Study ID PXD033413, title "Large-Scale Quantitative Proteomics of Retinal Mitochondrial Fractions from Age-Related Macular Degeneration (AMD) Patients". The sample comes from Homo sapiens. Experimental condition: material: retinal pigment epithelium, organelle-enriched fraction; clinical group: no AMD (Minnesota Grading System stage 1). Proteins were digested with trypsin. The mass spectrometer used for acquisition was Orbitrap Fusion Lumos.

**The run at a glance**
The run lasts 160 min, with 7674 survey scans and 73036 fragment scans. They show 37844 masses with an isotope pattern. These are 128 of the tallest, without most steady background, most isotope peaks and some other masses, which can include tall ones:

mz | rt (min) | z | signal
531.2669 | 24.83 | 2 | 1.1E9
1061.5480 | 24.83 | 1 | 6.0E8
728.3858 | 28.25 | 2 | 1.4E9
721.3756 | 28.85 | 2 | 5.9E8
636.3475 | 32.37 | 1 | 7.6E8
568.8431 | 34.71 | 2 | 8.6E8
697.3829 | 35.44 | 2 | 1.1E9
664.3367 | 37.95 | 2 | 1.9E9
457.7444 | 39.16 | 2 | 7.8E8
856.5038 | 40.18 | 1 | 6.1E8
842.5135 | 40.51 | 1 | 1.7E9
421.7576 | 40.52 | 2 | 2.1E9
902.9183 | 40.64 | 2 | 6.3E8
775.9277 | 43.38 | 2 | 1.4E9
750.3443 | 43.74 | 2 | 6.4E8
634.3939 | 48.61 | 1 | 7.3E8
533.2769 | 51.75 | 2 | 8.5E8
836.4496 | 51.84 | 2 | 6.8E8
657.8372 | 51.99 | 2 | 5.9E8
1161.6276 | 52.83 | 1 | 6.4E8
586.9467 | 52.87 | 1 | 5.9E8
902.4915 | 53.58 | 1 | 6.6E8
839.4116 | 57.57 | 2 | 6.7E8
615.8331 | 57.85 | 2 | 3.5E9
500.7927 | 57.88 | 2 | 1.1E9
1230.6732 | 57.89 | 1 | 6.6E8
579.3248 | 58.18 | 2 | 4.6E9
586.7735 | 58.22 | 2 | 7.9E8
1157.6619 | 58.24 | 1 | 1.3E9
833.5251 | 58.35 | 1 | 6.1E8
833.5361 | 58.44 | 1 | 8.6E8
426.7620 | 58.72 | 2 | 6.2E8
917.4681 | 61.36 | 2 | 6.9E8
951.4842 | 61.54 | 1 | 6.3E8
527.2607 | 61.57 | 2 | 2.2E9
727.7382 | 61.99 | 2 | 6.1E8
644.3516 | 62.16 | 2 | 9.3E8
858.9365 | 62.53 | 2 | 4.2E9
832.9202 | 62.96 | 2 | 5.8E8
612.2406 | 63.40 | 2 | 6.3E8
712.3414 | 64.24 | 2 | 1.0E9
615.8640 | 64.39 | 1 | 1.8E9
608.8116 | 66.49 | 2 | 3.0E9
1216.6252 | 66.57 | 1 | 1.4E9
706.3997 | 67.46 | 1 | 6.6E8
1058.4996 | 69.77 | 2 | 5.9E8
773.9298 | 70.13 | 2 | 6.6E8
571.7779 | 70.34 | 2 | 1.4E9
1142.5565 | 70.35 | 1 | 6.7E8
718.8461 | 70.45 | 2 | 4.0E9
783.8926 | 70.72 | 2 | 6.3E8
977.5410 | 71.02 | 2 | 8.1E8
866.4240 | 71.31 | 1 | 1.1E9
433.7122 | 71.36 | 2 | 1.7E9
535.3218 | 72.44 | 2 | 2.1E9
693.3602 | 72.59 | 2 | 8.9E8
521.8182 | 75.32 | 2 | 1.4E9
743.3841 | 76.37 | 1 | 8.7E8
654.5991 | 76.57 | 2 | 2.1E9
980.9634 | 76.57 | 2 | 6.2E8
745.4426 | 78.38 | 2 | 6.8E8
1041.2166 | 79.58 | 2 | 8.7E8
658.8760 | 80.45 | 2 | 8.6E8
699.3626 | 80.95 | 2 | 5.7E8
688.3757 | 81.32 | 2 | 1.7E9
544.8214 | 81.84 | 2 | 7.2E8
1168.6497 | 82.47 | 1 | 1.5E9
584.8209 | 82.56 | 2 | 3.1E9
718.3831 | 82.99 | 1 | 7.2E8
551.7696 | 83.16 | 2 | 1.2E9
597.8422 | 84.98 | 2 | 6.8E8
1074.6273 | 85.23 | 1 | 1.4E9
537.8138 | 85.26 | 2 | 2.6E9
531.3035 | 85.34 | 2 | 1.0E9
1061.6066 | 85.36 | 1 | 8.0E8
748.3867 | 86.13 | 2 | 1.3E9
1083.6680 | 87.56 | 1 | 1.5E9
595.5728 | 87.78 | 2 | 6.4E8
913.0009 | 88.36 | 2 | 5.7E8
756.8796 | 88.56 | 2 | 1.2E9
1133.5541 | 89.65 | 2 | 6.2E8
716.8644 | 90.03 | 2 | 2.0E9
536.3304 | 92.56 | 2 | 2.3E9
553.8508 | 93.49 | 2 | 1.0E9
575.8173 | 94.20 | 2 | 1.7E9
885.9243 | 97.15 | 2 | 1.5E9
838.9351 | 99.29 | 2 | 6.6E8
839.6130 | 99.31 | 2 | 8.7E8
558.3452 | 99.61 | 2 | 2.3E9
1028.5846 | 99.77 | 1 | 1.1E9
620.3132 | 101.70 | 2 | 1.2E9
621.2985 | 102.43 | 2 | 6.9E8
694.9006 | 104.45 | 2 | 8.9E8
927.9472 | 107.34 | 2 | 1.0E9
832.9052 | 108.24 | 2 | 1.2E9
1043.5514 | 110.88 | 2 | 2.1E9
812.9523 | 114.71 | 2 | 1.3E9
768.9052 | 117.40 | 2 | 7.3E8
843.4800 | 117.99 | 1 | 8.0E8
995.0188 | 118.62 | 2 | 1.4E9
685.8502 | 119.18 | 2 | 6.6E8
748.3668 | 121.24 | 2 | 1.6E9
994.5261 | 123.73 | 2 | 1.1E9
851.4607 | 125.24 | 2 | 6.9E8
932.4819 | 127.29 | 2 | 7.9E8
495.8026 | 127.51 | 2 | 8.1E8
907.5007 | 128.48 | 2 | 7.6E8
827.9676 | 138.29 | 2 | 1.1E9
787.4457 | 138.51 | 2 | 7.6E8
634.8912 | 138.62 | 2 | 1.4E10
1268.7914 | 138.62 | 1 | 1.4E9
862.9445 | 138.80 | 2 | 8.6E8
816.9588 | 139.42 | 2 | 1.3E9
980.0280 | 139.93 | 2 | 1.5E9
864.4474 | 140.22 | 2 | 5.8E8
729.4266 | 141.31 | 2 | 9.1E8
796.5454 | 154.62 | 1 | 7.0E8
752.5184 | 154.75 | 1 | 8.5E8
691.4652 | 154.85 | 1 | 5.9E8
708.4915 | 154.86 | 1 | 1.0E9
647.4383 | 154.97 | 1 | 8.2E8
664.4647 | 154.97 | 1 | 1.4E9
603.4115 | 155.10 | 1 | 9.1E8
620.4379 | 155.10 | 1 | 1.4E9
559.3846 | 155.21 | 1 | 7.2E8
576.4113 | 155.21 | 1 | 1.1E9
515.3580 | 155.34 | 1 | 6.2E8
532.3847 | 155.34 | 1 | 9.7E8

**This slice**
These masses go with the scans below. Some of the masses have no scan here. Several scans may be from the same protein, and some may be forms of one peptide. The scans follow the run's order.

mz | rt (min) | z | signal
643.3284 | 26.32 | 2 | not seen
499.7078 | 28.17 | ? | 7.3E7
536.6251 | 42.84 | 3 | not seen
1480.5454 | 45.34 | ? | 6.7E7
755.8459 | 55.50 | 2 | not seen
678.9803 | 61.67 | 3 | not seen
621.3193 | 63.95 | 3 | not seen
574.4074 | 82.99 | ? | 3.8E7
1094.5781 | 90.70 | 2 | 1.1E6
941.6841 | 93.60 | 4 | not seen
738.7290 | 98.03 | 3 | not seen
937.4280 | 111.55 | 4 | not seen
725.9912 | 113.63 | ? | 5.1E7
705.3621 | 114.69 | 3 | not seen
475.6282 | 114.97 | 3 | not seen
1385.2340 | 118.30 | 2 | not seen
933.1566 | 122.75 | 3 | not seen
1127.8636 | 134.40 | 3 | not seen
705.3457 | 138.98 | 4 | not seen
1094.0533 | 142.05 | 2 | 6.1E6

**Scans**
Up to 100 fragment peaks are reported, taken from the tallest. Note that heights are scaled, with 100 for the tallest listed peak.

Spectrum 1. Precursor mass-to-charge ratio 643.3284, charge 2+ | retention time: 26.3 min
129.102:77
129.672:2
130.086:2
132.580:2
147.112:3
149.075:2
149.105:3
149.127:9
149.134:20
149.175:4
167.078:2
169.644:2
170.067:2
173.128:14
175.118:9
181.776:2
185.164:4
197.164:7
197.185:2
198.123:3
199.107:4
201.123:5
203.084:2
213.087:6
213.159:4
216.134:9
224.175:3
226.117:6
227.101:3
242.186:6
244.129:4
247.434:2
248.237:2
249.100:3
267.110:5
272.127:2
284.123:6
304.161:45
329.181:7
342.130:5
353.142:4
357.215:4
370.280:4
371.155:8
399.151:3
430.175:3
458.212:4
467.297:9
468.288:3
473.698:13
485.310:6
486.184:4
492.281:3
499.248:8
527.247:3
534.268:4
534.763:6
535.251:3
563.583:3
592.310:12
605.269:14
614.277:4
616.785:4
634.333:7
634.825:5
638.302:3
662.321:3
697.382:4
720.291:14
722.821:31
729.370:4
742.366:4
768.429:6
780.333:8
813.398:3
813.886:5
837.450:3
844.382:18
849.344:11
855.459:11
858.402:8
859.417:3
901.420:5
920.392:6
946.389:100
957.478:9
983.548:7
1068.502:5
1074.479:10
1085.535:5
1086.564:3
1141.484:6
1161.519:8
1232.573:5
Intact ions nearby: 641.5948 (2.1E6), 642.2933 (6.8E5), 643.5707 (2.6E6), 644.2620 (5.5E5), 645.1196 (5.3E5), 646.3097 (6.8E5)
Peak assignments:
y1-H2O	129.102
a2	173.128
y6	592.310
y9	957.478
y8	858.402
b3	329.181
y10-NH3++	534.763
b2	201.123
y10	1085.535
y10-NH3	1068.502
y7	729.370
y10-H2O++	534.268
y1	147.112
y1-NH3	130.086
Top candidate: SIQVEHPAGGYK
Confidence: fairly high, 90%
Protein: Retinoid isomerohydrolase (RPE65, Q16518)

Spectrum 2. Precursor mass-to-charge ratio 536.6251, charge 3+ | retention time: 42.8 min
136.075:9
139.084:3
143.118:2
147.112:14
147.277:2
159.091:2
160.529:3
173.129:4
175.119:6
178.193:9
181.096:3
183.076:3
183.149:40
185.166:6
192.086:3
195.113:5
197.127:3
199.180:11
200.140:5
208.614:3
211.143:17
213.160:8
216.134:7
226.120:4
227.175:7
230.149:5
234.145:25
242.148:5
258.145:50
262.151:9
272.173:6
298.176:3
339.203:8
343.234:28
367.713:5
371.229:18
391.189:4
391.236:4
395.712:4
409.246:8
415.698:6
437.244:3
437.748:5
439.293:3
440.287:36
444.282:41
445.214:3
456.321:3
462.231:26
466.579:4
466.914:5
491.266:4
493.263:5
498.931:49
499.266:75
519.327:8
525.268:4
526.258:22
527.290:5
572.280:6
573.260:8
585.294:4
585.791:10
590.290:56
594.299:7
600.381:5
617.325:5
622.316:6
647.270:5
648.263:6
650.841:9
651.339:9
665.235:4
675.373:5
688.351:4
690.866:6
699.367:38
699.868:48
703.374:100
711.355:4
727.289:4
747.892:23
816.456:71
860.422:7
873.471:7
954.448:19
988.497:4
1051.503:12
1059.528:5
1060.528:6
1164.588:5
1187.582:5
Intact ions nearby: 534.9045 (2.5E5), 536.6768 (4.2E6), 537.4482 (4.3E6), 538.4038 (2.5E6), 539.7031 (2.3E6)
Peak assignments:
y13+++ 13C	499.266
y13+++	498.931
y12++ 13C	699.868
y4	444.282
a2	183.149
y12++	699.367
y2	234.145
y13++	747.892
b2	211.143
y1	147.112
y10-NH3++	585.791
y11++ 13C	651.339
y11++	650.841
internal-PLQ	339.203
y7	873.471
y2-H2O	216.134
y10++	594.299
y9 13C	1060.528
b11-H2O++	622.316
y9	1059.528
y10	1187.582
y12+++ 13C	466.914
b10	1164.588
y6	688.351
y8	988.497
internal-PLQAD	525.268
y12+++	466.579
y10-H2O++	585.294
internal-PIS	298.176
Top candidate: IPPLQADK(cam)EDPISK
Confidence: medium, 70%
Protein: Retinoid isomerohydrolase (RPE65, Q16518), if the peptide is right

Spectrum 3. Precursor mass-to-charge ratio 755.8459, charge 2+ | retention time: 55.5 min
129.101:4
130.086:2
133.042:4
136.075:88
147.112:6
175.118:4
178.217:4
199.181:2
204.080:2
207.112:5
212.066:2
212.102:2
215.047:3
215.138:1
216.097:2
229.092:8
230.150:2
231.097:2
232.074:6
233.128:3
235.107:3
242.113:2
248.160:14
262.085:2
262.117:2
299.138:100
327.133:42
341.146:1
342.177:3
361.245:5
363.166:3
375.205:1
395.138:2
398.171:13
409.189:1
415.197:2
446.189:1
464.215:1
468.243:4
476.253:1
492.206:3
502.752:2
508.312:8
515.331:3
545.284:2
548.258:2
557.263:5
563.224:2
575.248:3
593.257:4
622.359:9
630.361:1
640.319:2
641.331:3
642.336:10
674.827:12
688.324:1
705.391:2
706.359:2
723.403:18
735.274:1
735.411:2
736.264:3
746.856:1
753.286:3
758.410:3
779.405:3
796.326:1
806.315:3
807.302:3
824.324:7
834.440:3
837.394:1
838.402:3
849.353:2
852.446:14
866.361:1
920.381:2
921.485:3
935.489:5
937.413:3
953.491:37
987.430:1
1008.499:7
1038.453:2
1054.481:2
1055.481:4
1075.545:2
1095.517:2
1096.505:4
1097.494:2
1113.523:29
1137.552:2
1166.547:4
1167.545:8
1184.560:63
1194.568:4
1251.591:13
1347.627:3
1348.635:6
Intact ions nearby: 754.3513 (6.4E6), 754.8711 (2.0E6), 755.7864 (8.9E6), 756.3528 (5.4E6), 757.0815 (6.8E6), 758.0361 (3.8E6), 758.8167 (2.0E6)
Peak assignments:
a2	299.138
immonium Y	136.075
y10	1184.560
b2	327.133
y8	953.491
y9	1113.523
y6	723.403
y2	248.160
y7	852.446
b3	398.171
y5	622.359
y4	508.312
internal-AC(cam)	232.074
y1	147.112
y3	361.245
y8-H2O	935.489
internal-YA-CO	207.112
y9++	557.263
y9-NH3	1096.505
y1-H2O	129.101
y8-H2O++	468.243
immonium C(cam)	133.042
y10-H2O	1166.547
y11	1347.627
internal-YA	235.107
internal-TNF	363.166
internal-ETNF	492.206
y7-H2O	834.440
internal-AC(cam)-CO	204.080
internal-TE	231.097
internal-YAC(cam)	395.138
y9-H2O	1095.517
internal-TN	216.097
y1-NH3	130.086
y2-H2O	230.150
y9-H2O++	548.258
internal-C(cam)T	262.085
y6-H2O	705.391
internal-NF	262.117
internal-IT	215.138
internal-TETN	446.189
internal-TNFI	476.253
internal-NFI	375.205
Top candidate: YYAC(cam)TETNFITK
Confidence: high, 99%
Protein: Retinoid isomerohydrolase (RPE65, Q16518)

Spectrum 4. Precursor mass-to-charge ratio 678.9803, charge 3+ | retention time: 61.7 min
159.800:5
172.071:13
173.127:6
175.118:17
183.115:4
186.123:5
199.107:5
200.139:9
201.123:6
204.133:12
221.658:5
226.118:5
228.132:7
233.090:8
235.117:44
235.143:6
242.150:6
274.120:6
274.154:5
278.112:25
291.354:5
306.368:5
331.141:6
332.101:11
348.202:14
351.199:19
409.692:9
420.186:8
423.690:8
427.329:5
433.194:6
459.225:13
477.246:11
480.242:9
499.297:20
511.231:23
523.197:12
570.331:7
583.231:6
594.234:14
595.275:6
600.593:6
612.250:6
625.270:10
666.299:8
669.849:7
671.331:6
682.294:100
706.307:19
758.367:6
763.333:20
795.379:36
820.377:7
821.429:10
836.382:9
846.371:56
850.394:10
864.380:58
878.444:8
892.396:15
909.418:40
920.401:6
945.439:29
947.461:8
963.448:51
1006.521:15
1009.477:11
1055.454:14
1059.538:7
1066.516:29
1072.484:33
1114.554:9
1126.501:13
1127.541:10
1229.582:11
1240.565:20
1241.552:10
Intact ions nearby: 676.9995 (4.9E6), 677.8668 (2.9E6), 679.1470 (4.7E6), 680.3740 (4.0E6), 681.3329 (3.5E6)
Peak assignments:
y6	682.294
b8	864.380
b8-H2O	846.371
b9	963.448
b2	235.117
y8	909.418
y7	795.379
y9	1072.484
b9-H2O	945.439
internal-YN	278.112
y4	511.231
b11	1240.565
b7	763.333
y3	351.199
b6	706.307
y8-NH3	892.396
y9-NH3	1055.454
b3	348.202
b10	1126.501
internal-GN	172.071
y2	204.133
internal-GNC(cam)	332.101
b4	477.246
y5	625.270
internal-NI-CO	200.139
a8	836.382
b8-H2O++	423.690
internal-NI	228.132
internal-TV	201.123
internal-TV-CO	173.127
y2-H2O	186.123
Top candidate: PHIENDGTVYNIGNC(cam)FGK
Confidence: high, 99%
Protein: Retinoid isomerohydrolase (RPE65, Q16518)

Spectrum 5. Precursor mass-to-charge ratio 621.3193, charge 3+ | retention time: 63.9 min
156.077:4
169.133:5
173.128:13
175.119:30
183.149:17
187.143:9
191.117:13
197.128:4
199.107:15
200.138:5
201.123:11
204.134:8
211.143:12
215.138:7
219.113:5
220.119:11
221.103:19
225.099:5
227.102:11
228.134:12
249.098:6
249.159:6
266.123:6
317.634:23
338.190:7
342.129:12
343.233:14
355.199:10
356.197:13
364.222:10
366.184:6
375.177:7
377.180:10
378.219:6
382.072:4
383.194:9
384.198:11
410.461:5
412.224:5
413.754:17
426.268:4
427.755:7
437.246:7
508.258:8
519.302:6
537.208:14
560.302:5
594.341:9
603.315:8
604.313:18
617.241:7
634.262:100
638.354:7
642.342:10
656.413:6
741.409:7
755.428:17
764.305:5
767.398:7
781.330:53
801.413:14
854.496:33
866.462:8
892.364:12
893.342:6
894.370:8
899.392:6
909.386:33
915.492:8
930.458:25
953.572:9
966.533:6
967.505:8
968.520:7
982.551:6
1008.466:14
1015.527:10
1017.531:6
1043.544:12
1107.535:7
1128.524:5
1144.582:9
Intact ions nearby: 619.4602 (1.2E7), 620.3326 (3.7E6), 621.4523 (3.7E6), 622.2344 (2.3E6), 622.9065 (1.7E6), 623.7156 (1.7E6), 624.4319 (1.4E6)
Peak assignments:
y5	634.262
y6	781.330
y7	909.386
b8	854.496
y1	175.119
y5++	317.634
a2	183.149
b7	755.428
y8	1008.466
y4	537.208
internal-IS-CO	173.128
y7-NH3	892.364
internal-VQ	228.134
b2	211.143
internal-IS	201.123
b6	642.342
y3	377.180
b9	953.572
y9	1107.535
b8++	427.755
y5-NH3	617.241
b7++	378.219
y6-NH3	764.305
internal-VQ-CO	200.138
b4	426.268
Top candidate: PISKSEIVVQFPC(cam)SDR
Confidence: high, 99%
Protein: Retinoid isomerohydrolase (RPE65, Q16518)

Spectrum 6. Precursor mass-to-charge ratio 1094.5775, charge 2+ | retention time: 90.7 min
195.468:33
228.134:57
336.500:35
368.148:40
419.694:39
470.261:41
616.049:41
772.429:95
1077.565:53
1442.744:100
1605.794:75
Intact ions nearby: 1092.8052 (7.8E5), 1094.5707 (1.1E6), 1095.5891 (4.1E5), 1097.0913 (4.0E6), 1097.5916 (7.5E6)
Peak assignments:
y12	1442.744
y6	772.429
y13	1605.794
b2	228.134
b4	470.261
Top candidate: LNLELYGELEELPEDKRK
Confidence: fairly high, 90%
Protein: Coiled-coil domain-containing protein 28A (CCDC28A, Q8IWP9)

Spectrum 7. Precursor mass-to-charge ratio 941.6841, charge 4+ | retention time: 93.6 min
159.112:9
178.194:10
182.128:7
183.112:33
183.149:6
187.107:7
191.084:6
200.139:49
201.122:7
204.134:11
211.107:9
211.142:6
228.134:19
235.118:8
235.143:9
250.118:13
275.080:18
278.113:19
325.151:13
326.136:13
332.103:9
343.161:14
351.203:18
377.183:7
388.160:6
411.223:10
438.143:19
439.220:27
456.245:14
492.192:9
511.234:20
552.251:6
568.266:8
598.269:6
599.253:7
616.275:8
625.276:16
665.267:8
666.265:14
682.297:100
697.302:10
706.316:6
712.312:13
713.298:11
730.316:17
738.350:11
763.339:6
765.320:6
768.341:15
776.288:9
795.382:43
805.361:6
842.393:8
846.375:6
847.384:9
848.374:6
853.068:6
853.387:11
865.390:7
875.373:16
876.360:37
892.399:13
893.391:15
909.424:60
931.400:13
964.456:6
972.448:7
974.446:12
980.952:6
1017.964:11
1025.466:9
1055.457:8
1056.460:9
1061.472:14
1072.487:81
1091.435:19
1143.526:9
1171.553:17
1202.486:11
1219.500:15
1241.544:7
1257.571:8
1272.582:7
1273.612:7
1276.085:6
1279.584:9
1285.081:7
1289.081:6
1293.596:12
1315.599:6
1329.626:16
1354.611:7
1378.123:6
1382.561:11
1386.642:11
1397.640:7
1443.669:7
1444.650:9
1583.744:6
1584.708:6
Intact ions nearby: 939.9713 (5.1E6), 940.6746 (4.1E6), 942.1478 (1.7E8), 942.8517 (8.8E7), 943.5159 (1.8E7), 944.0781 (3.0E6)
Against scan 4, this peptide measures about 1728.79 Da heavier. Shared peaks include scan 4's y2, y3, y4, y5, y6, y7, y8 and y9.
Peak assignments:
y6	682.297
y9	1072.487
y8	909.424
a2	200.139
y7	795.382
b7-NH3	876.360
internal-TV-H2O	183.112
b4-NH3	439.220
y4	511.234
internal-NY	278.113
internal-C(cam)NY	438.143
b2	228.134
y3	351.203
internal-C(cam)N	275.080
b6	730.316
y10	1171.553
y12	1329.626
y5	625.276
b7-H2O	875.373
b3	343.161
b9-H2O	1061.472
b4	456.245
y8-NH3	892.399
b3-NH3	326.136
internal-NY-CO	250.118
b6-H2O	712.312
b3-H2O	325.151
b8-H2O	974.446
y24++	1293.596
y2	204.134
b6-NH3	713.298
y26++	1386.642
y18++	1017.964
y13	1444.650
y9-NH3 13C	1056.460
b2-NH3	211.107
internal-GNC(cam)	332.103
y9-NH3	1055.457
internal-HP	235.118
y6-NH3	665.267
b5	616.275
internal-NYV	377.183
b5-NH3	599.253
y2-NH3	187.107
y24-NH3++	1285.081
internal-TV	201.122
y26-NH3++	1378.123
internal-PHIEND	706.316
b5-H2O	598.269
Top candidate: QVDLC(cam)NYVSVNGATAHPHIENDGTVYNIGNC(cam)FGK
Confidence: high, 99%
Protein: Retinoid isomerohydrolase (RPE65, Q16518)
Apparently also in the isolation window: SMDEANQPLLTDQYQC(cam)YAEEYEK [z=3] - y5 697.302, y6 768.341, b7 776.288, y7 931.400, y8 1091.435, y9 1219.500, y10 1382.561

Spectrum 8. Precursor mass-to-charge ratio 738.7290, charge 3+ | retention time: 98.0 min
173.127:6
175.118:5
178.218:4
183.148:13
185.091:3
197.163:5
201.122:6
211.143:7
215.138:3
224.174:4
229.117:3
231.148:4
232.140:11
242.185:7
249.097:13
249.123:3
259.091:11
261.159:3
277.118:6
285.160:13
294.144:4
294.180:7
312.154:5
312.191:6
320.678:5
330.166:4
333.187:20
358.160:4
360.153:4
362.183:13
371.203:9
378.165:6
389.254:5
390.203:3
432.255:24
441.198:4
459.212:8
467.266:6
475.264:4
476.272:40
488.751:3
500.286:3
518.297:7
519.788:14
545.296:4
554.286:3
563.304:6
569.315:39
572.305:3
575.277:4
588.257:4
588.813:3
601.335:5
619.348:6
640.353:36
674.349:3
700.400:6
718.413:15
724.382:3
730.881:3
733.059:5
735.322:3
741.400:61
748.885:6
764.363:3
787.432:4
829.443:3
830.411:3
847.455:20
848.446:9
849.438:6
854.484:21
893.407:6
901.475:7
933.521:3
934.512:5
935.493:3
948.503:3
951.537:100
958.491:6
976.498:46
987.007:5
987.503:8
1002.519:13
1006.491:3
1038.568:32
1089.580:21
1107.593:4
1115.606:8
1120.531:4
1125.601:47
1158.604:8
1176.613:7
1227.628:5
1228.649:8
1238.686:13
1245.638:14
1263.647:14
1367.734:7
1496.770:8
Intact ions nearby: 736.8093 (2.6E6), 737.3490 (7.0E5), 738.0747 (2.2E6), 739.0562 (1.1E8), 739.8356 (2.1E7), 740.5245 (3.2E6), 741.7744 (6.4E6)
Peak assignments:
y9	951.537
y7	741.400
y11	1125.601
b8	976.498
y9++	476.272
y5	569.315
y6	640.353
y10	1038.568
y4	432.255
b9	1089.580
y8	854.484
b7	847.455
y3	333.187
b6	718.413
y10++	519.788
b11-H2O	1245.638
b11	1263.647
y12	1238.686
y5++	285.160
internal-PL-CO	183.148
internal-EE	259.091
y2	232.140
y7++	371.203
y14	1496.770
b10-H2O	1158.604
y18++ 13C	987.503
b10	1176.613
y13	1367.734
b4	518.297
internal-PL	211.143
b2	242.185
internal-PLT-H2O	294.180
internal-PLT	312.191
b8-H2O	958.491
b5	619.348
y11++	563.304
internal-TV	201.122
y9-H2O++	467.266
internal-TV-CO	173.127
b6-H2O	700.400
internal-FE	277.118
internal-FET	378.165
y14++	748.885
p-NH3+++	733.059
b3	389.254
internal-ETV-H2O	312.154
y9-NH3	934.512
y1	175.118
y18++	987.007
b5-H2O	601.335
y6++	320.678
b2-H2O	224.174
b9++	545.296
internal-VEE	358.160
internal-FET-H2O	360.153
internal-ETV	330.166
y11-H2O	1107.593
a8	948.503
internal-FE-CO	249.123
internal-VE	229.117
b10++	588.813
y9-H2O	933.521
internal-LF	261.159
b7-H2O	829.443
internal-SP	185.091
b4-H2O	500.286
b8++	488.751
internal-LT	215.138
internal-LFE	390.203
Top candidate: KLFETVEELSSPLTAHVTGR
Confidence: high, 99%
Protein: Retinoid isomerohydrolase (RPE65, Q16518)

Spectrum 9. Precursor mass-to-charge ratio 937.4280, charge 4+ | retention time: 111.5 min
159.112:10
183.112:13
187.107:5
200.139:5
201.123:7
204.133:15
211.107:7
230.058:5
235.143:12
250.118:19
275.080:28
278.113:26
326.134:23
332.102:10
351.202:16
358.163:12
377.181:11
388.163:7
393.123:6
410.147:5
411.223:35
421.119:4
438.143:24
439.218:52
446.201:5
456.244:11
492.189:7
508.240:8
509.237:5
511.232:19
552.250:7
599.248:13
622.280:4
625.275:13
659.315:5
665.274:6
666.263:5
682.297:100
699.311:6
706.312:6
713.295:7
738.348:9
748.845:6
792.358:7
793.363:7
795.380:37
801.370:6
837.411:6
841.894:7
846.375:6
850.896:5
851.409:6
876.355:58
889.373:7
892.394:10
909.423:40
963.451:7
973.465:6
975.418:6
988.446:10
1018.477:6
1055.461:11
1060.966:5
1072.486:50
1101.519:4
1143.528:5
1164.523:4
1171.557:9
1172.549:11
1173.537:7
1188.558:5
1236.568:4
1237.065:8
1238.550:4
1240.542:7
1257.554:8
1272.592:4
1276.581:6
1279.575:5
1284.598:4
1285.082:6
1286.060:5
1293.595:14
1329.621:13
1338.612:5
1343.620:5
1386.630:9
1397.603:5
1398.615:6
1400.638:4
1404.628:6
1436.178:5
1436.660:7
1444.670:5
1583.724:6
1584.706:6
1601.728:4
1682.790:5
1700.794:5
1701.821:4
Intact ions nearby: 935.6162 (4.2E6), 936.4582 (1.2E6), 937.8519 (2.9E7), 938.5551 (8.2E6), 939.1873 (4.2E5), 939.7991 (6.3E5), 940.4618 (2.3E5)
Compared with scan 7, this peptide measures about 17.02 Da lighter. Recurring here: scan 7's y6, y7, y8, y9, y10, y12, y24++ and y26++. Moved by the same mass: that scan's b2 to 211.107, b3 to 326.134, b4 to 439.218, b5 to 599.248, b6 to 713.295.
Peak assignments:
y6	682.297
b7	876.355
b4	439.218
y9	1072.486
y8	909.423
y7	795.380
a4	411.223
internal-C(cam)N	275.080
internal-NY	278.113
internal-C(cam)NY	438.143
b3	326.134
y4	511.232
internal-NY-CO	250.118
y3	351.202
y2	204.133
y24++	1293.595
b5	599.248
y12	1329.621
a2	183.112
y5	625.275
y21++	1172.549
internal-NYV	377.181
y9-NH3	1055.461
internal-GNC(cam)	332.102
y10	1171.557
y26++	1386.630
b11-H2O	1257.554
y23++ 13C	1237.065
b6	713.295
internal-LC(cam)N	388.163
internal-TV	201.123
b2	211.107
b8	975.418
y6-NH3	665.274
internal-PHIEND	706.312
y24-NH3++	1285.082
b24-H2O++	1279.575
y27++	1436.178
y2-NH3	187.107
y11	1272.592
y23++	1236.568
y24-H2O++	1284.598
Top candidate: (pyro)-QVDLC(cam)NYVSVNGATAHPHIENDGTVYNIGNC(cam)FGK
Confidence: high, 99%
Protein: Retinoid isomerohydrolase (RPE65, Q16518)

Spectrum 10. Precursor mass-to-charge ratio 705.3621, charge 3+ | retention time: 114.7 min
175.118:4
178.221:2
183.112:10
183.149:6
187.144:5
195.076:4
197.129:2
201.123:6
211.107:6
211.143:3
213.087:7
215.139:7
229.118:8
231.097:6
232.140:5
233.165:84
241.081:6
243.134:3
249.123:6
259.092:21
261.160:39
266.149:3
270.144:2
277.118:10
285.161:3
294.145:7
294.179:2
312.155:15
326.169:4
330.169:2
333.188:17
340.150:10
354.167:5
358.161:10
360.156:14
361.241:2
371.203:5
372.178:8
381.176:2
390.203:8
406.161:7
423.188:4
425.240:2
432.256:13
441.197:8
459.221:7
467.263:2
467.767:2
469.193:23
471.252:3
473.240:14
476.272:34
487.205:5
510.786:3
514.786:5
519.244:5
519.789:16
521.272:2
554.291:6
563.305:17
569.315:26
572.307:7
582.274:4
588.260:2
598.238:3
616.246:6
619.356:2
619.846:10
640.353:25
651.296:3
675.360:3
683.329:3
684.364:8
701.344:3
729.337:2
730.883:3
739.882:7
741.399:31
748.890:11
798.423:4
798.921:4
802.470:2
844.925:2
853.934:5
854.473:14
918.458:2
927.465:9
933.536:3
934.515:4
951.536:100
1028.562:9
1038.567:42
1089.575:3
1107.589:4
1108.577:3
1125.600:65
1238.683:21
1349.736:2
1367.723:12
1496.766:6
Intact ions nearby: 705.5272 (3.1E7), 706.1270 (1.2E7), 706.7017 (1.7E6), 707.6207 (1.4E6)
Against scan 8, the neutral mass is about 100.10 Da lighter. Shared peaks include that scan's y10, y10++, y11, y11++, y12, y13, y14 and y14++. Shifted by that mass: scan 8's b5 to 519.244 (b4 here).
Peak assignments:
y9	951.536
a2	233.165
y11	1125.600
y10	1038.567
b2	261.160
y9++	476.272
y7	741.399
y5	569.315
y6	640.353
internal-ET(fo)	259.092
y12	1238.683
y3	333.188
y11++	563.305
y10++	519.789
y4	432.256
y13	1367.723
y14++	748.890
internal-LS-H2O	183.112
internal-ET(fo)V	358.161
y12++	619.846
internal-FE	277.118
internal-ET(fo)V-H2O	340.150
y17++	927.465
internal-EEL	372.178
b3	390.203
y13++	684.364
internal-T(fo)V	229.118
internal-FET(fo)	406.161
y14-H2O++	739.882
internal-LT	215.139
internal-FE-CO	249.123
internal-LS	201.123
y14	1496.766
internal-PL-CO	183.149
internal-T(fo)V-H2O	211.107
internal-ET(fo)-H2O	241.081
internal-ET(fo)-CO	231.097
y2	232.140
internal-ET(fo)VE	487.205
y16-H2O++	853.934
y7++	371.203
b4	519.244
internal-EEL-H2O	354.167
internal-LT-CO	187.144
y15++ 13C	798.921
y9-NH3	934.515
y1	175.118
y11-H2O	1107.589
y15++	798.423
y5++	285.161
internal-PL	211.143
y13-H2O++	675.360
y11-NH3	1108.577
y10-H2O++	510.786
internal-EL	243.134
internal-PLTAHV	619.356
y17-H2O++	918.458
y9-H2O++ 13C	467.767
internal-LT-H2O	197.129
y9-H2O++	467.263
Top candidate: LFET(fo)VEELSSPLTAHVTGR
Confidence: fairly high, 90%
Protein: Retinoid isomerohydrolase (RPE65, Q16518)

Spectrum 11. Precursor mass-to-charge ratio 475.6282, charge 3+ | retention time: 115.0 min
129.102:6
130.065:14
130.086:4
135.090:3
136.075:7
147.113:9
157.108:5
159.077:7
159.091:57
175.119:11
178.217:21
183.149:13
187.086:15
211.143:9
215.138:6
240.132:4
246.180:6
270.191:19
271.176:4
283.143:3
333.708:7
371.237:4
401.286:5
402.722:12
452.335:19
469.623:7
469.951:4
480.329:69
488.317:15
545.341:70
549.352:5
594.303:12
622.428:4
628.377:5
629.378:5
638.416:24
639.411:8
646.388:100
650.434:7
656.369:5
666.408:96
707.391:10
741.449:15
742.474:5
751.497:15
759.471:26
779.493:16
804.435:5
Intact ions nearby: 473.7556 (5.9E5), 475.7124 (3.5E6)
Peak assignments:
y6	646.388
b5	666.408
y5	545.341
b4	480.329
immonium W	159.091
y7	759.471
a5	638.416
a4	452.335
b2	270.191
b6	779.493
y4	488.317
a6	751.497
internal-IP-CO	183.149
y1	175.119
internal-IP	211.143
internal-TG	159.077
b5++	333.708
p-H2O+++	469.623
internal-LT	215.138
y6-H2O	628.377
y1-H2O	157.108
y3	401.286
y2-NH3	271.176
p-NH3+++	469.951
y7-H2O++	371.237
Top candidate: RIPLWLTGSLLR
Confidence: high, 99%
Protein: Retinoid isomerohydrolase (RPE65, Q16518)

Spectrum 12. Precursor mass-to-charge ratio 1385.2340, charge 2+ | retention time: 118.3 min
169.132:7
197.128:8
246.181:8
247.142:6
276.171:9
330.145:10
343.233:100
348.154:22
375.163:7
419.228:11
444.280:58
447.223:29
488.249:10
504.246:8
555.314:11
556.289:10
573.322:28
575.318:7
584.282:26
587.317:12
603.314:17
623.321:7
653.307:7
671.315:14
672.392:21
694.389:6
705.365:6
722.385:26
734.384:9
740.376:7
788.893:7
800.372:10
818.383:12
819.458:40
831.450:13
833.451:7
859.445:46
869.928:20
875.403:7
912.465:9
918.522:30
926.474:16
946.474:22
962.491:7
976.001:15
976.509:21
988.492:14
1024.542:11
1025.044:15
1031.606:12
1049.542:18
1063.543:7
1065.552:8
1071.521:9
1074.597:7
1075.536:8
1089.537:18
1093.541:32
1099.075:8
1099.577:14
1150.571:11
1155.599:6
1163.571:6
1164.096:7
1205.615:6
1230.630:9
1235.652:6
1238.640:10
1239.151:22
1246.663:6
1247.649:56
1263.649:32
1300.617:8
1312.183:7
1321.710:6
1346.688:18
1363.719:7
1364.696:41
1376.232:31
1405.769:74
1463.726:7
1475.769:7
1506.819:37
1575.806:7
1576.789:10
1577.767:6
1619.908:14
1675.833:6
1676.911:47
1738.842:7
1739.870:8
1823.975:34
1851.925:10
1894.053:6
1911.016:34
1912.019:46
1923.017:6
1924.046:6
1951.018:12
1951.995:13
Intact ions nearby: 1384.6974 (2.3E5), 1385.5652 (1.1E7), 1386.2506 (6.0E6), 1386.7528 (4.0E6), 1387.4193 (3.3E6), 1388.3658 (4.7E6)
Peak assignments:
y3	343.233
y12	1405.769
y4	444.280
y22++	1247.649
y15	1676.911
b7	859.445
y17 13C	1912.019
b12	1364.696
y7	819.458
y13	1506.819
y17	1911.016
y16	1823.975
b9	1093.541
b11	1263.649
p-H2O++	1376.232
y8	918.522
internal-PSYV	447.223
y5	573.322
internal-PSYVH	584.282
b6	722.385
internal-PSY	348.154
b8	946.474
y22-NH3++	1239.151
b17++ 13C	976.509
y6	672.392
b15++	869.928
b12-H2O	1346.688
b18++	1049.542
b16++	926.474
b17++	976.001
y18++ 13C	1025.044
internal-PSYVHS	671.315
y14	1619.908
b19++ 13C	1099.577
a7	831.450
internal-PNYIV	587.317
b17	1951.018
y9	1031.606
internal-FGLT	419.228
y5-H2O	555.314
y18++	1024.542
b10	1150.571
b16	1851.925
y22-H2O++	1238.640
internal-PNYI	488.249
y5-NH3	556.289
internal-PSY-H2O	330.145
b2	276.171
internal-PNYIVF	734.384
b9-H2O	1075.536
y19-NH3++	1065.552
internal-PV	197.128
b19++	1099.075
y2	246.181
b23++	1312.183
internal-PV-CO	169.132
b5	623.321
b15	1738.842
b14	1575.806
internal-PNY	375.163
internal-VF	247.142
y12-H2O++	694.389
b6-NH3	705.365
b21-NH3++	1205.615
a17	1923.017
y20++	1155.599
a11	1235.652
Top candidate: FKPSYVHSFGLTPNYIVFVETPVK
Confidence: high, 99%
Protein: Retinoid isomerohydrolase (RPE65, Q16518)

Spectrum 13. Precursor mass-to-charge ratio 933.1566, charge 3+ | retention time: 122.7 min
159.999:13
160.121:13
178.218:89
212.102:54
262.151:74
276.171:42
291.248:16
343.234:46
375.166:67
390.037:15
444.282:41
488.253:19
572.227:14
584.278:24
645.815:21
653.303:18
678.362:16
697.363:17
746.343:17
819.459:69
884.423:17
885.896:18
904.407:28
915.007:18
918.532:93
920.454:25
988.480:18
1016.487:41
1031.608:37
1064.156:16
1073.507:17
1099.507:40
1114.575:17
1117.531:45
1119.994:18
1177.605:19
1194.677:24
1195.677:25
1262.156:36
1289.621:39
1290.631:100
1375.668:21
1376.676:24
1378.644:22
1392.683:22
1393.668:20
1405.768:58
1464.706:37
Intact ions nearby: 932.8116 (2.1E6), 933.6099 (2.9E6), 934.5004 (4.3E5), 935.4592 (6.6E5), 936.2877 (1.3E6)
Peak assignments:
y8	918.532
y7	819.459
internal-PNY	375.166
y12	1405.768
y3	343.234
b2	276.171
y4	444.282
y9	1031.608
y10 13C	1195.677
y10	1194.677
b12-NH3 13C	1376.676
b12	1392.683
b12-NH3	1375.668
b4	488.253
b20++	1177.605
Top candidate: FKPS(fo)YVHSFGLTPNYIVFVETPVK
Confidence: very low, 25%
Other contenders: FKPSYVHS(fo)FGLTPNYIVFVETPVK (very low, 10%)
Too few site-determining ions to place the modification firmly.
Protein: Retinoid isomerohydrolase (RPE65, Q16518), if the peptide is right

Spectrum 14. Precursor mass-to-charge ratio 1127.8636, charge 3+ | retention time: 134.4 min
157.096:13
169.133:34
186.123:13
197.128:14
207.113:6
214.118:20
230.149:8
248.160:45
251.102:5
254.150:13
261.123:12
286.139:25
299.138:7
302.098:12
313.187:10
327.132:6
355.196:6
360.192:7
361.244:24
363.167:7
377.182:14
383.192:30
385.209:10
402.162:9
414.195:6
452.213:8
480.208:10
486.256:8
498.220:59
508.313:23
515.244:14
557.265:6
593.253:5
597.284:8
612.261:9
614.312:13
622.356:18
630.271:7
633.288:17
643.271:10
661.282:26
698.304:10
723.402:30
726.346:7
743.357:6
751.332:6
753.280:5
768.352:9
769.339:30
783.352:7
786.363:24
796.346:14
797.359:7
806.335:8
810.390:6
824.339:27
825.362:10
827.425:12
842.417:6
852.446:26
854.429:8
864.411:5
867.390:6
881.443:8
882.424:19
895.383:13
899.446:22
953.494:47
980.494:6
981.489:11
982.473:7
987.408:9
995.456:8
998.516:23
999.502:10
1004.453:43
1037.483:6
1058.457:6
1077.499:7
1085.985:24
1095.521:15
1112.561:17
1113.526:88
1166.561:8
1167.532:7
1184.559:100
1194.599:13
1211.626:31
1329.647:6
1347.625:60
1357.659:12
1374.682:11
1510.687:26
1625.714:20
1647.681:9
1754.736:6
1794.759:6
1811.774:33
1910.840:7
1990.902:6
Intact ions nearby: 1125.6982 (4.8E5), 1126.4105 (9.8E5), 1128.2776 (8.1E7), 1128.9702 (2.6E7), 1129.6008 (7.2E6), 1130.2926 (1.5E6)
Relative to scan 3, the neutral mass is about 1870.89 Da heavier. Shared peaks include scan 3's y5, y6, y7, y8, y9, y9++, y10 and y11.
Peak assignments:
y10	1184.559
y9	1113.526
y11	1347.625
internal-PVGED	498.220
y8	953.494
y2	248.160
y17++	1004.453
internal-PV-CO	169.133
y15	1811.774
b12	1211.626
internal-PVGE	383.192
b8-NH3	769.339
y6	723.402
y12	1510.687
internal-PVGEDY	661.282
y7	852.446
b3	286.139
y18++	1085.985
b8	786.363
y3	361.244
b10	998.516
y4	508.313
b9	899.446
internal-VN	214.118
y13	1625.714
b9-NH3	882.424
y5	622.356
b11	1112.561
b11-NH3	1095.521
internal-NVY	377.182
internal-PV	197.128
b12-NH3	1194.599
internal-VN-CO	186.123
b2	157.096
internal-PVG	254.150
internal-GED	302.098
internal-YP	261.123
b13-NH3	1357.659
b10-NH3	981.489
b13	1374.682
b4	385.209
b7-NH3	698.304
internal-VNV	313.187
internal-TDNA	402.162
b8-H2O	768.352
y2-H2O	230.149
y17-H2O++	995.456
b5	486.256
b9-H2O	881.443
internal-YY-CO	299.138
y10-NH3	1167.532
internal-TNF	363.167
internal-VYP	360.192
y16	1910.840
y9++	557.265
internal-YY	327.132
internal-DNAL	414.195
y15-NH3	1794.759
Top candidate: GVEVTDNALVNVYPVGEDYYAC(cam)TETNFITK
Confidence: high, 99%
Protein: Retinoid isomerohydrolase (RPE65, Q16518)

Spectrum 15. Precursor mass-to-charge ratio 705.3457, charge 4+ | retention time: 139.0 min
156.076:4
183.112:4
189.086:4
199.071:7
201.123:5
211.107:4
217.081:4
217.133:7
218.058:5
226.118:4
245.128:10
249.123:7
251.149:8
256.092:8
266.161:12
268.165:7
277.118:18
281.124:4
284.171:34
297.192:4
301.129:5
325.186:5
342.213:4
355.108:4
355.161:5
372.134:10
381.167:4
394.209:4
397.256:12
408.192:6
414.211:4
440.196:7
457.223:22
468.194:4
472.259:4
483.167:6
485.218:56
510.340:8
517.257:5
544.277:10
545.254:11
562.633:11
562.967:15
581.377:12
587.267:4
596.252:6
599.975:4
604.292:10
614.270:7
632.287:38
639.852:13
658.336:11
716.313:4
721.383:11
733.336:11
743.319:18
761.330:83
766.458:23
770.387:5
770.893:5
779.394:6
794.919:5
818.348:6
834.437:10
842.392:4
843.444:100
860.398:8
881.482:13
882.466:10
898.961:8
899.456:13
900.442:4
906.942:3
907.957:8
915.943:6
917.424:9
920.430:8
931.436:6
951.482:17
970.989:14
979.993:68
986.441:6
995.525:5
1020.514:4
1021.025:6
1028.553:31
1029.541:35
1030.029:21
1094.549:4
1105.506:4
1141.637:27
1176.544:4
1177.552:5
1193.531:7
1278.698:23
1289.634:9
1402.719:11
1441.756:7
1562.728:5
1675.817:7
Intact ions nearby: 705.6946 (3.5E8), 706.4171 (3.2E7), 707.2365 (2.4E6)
Peak assignments:
y14++	843.444
b7	761.330
y17++	979.993
b5	485.218
b6	632.287
y2	284.171
y9	1028.553
y10	1141.637
y7	766.458
y11	1278.698
a5	457.223
b7-H2O	743.319
internal-FE	277.118
y16++	951.482
y14+++ 13C	562.967
y17-H2O++	970.989
y8	881.482
y11++	639.852
y15-NH3++	899.456
y3	397.256
y5	581.377
y2-H2O	266.161
y14+++	562.633
y12++	721.383
internal-PFYH	545.254
internal-PFYHL	658.336
a7	733.336
b4	372.134
y14-H2O++	834.437
a6	604.292
internal-PF	245.128
internal-PGLFE	544.277
b9	917.424
b8	860.398
y15++	907.957
y15-H2O++	898.961
y4	510.340
internal-HL	251.149
internal-PF-CO	217.133
y12	1441.756
internal-PGL	268.165
internal-SE-H2O	199.071
internal-FE-CO	249.123
internal-PFY	408.192
b10-H2O	986.441
y13++	794.919
b2	218.058
internal-YH	301.129
internal-GPGL	325.186
internal-YHL	414.211
y18-H2O++	1020.514
internal-SE	217.081
b8-H2O	842.392
internal-SE-CO	189.086
Top candidate: C(cam)GPGLFEVGSEPFYHLFDGQALLHK
Confidence: high, 99%
Protein: Retinoid isomerohydrolase (RPE65, Q16518)

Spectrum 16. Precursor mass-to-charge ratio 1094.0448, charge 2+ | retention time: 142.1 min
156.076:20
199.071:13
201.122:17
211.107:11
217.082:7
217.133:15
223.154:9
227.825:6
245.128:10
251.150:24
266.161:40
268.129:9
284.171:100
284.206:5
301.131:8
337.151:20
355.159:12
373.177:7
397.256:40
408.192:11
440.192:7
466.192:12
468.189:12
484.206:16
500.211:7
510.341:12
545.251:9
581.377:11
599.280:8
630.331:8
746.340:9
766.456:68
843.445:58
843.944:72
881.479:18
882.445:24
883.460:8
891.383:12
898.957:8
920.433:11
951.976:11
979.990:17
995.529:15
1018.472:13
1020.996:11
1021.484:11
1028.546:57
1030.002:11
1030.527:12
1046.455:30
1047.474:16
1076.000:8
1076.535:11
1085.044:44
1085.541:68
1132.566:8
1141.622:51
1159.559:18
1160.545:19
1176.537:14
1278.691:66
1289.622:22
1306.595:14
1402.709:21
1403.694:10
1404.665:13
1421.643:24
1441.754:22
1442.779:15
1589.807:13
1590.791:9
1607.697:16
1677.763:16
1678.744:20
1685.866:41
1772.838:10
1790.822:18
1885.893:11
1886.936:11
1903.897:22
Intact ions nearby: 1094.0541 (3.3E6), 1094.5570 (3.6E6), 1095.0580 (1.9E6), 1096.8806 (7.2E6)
Relative to scan 15, this peptide measures about 631.28 Da lighter. Recurring here: that scan's y7, y8, y9, y10, y11, y12, y14++ and y17++.
Peak assignments:
y2	284.171
y14++ 13C	843.944
y7	766.456
p-NH3++	1085.541
y11	1278.691
y14++	843.445
y9	1028.546
y10	1141.622
p-H2O++	1085.044
y14	1685.866
y2-H2O	266.161
y3	397.256
b9	1046.455
b12	1421.643
internal-HL	251.150
y12	1441.754
b17	1903.897
b16	1790.822
y8	881.479
b10	1159.559
a2	201.122
y17++	979.990
b5-H2O	484.206
b15	1677.763
internal-PF-CO	217.133
b11	1306.595
internal-SE-H2O	199.071
b8-H2O	891.383
b4-H2O	355.159
y4	510.341
internal-PFY	408.192
b17-H2O	1885.893
b18++	1020.996
b2-H2O	211.107
y5	581.377
internal-PF	245.128
b16-H2O	1772.838
internal-PFYH	545.251
internal-HL-CO	223.154
b3-H2O	268.129
b7	746.340
internal-YH	301.131
y15-H2O++	898.957
internal-SE	217.082
b4	373.177
Top candidate: EVGSEPFYHLFDGQALLHK
Confidence: high, 99%
Protein: Retinoid isomerohydrolase (RPE65, Q16518)

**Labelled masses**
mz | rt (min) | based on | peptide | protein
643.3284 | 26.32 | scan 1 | SIQVEHPAGGYK | RPE65
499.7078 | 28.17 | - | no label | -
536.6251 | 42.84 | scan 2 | IPPLQADK(cam)EDPISK (uncertain) | RPE65, if the peptide is right
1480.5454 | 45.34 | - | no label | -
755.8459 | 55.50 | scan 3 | YYAC(cam)TETNFITK | RPE65
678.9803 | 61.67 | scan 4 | PHIENDGTVYNIGNC(cam)FGK | RPE65
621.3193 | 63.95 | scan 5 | PISKSEIVVQFPC(cam)SDR | RPE65
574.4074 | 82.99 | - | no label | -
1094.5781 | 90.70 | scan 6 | LNLELYGELEELPEDKRK | CCDC28A
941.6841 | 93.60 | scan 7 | QVDLC(cam)NYVSVNGATAHPHIENDGTVYNIGNC(cam)FGK | RPE65
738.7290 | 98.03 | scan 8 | KLFETVEELSSPLTAHVTGR | RPE65
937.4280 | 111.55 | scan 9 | (pyro)-QVDLC(cam)NYVSVNGATAHPHIENDGTVYNIGNC(cam)FGK | RPE65
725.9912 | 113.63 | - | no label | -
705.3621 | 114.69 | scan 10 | LFET(fo)VEELSSPLTAHVTGR | RPE65
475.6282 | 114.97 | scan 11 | RIPLWLTGSLLR | RPE65
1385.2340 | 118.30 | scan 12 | FKPSYVHSFGLTPNYIVFVETPVK | RPE65
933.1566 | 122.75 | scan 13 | FKPS(fo)YVHSFGLTPNYIVFVETPVK (only a guess) | RPE65, if the peptide is right
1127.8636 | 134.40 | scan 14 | GVEVTDNALVNVYPVGEDYYAC(cam)TETNFITK | RPE65
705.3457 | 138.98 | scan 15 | C(cam)GPGLFEVGSEPFYHLFDGQALLHK | RPE65
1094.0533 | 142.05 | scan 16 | EVGSEPFYHLFDGQALLHK | RPE65

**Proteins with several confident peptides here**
- Scans 1, 3, 4, 5, 7, 8, 9, 10, 11, 12, 14, 15 and 16: 12 peptides of Retinoid isomerohydrolase (RPE65, Q16518). These scans cover residues 2-69, 125-154, 165-198 and 219-258 of its 533 residues. Scans 2 and 13 may belong here too.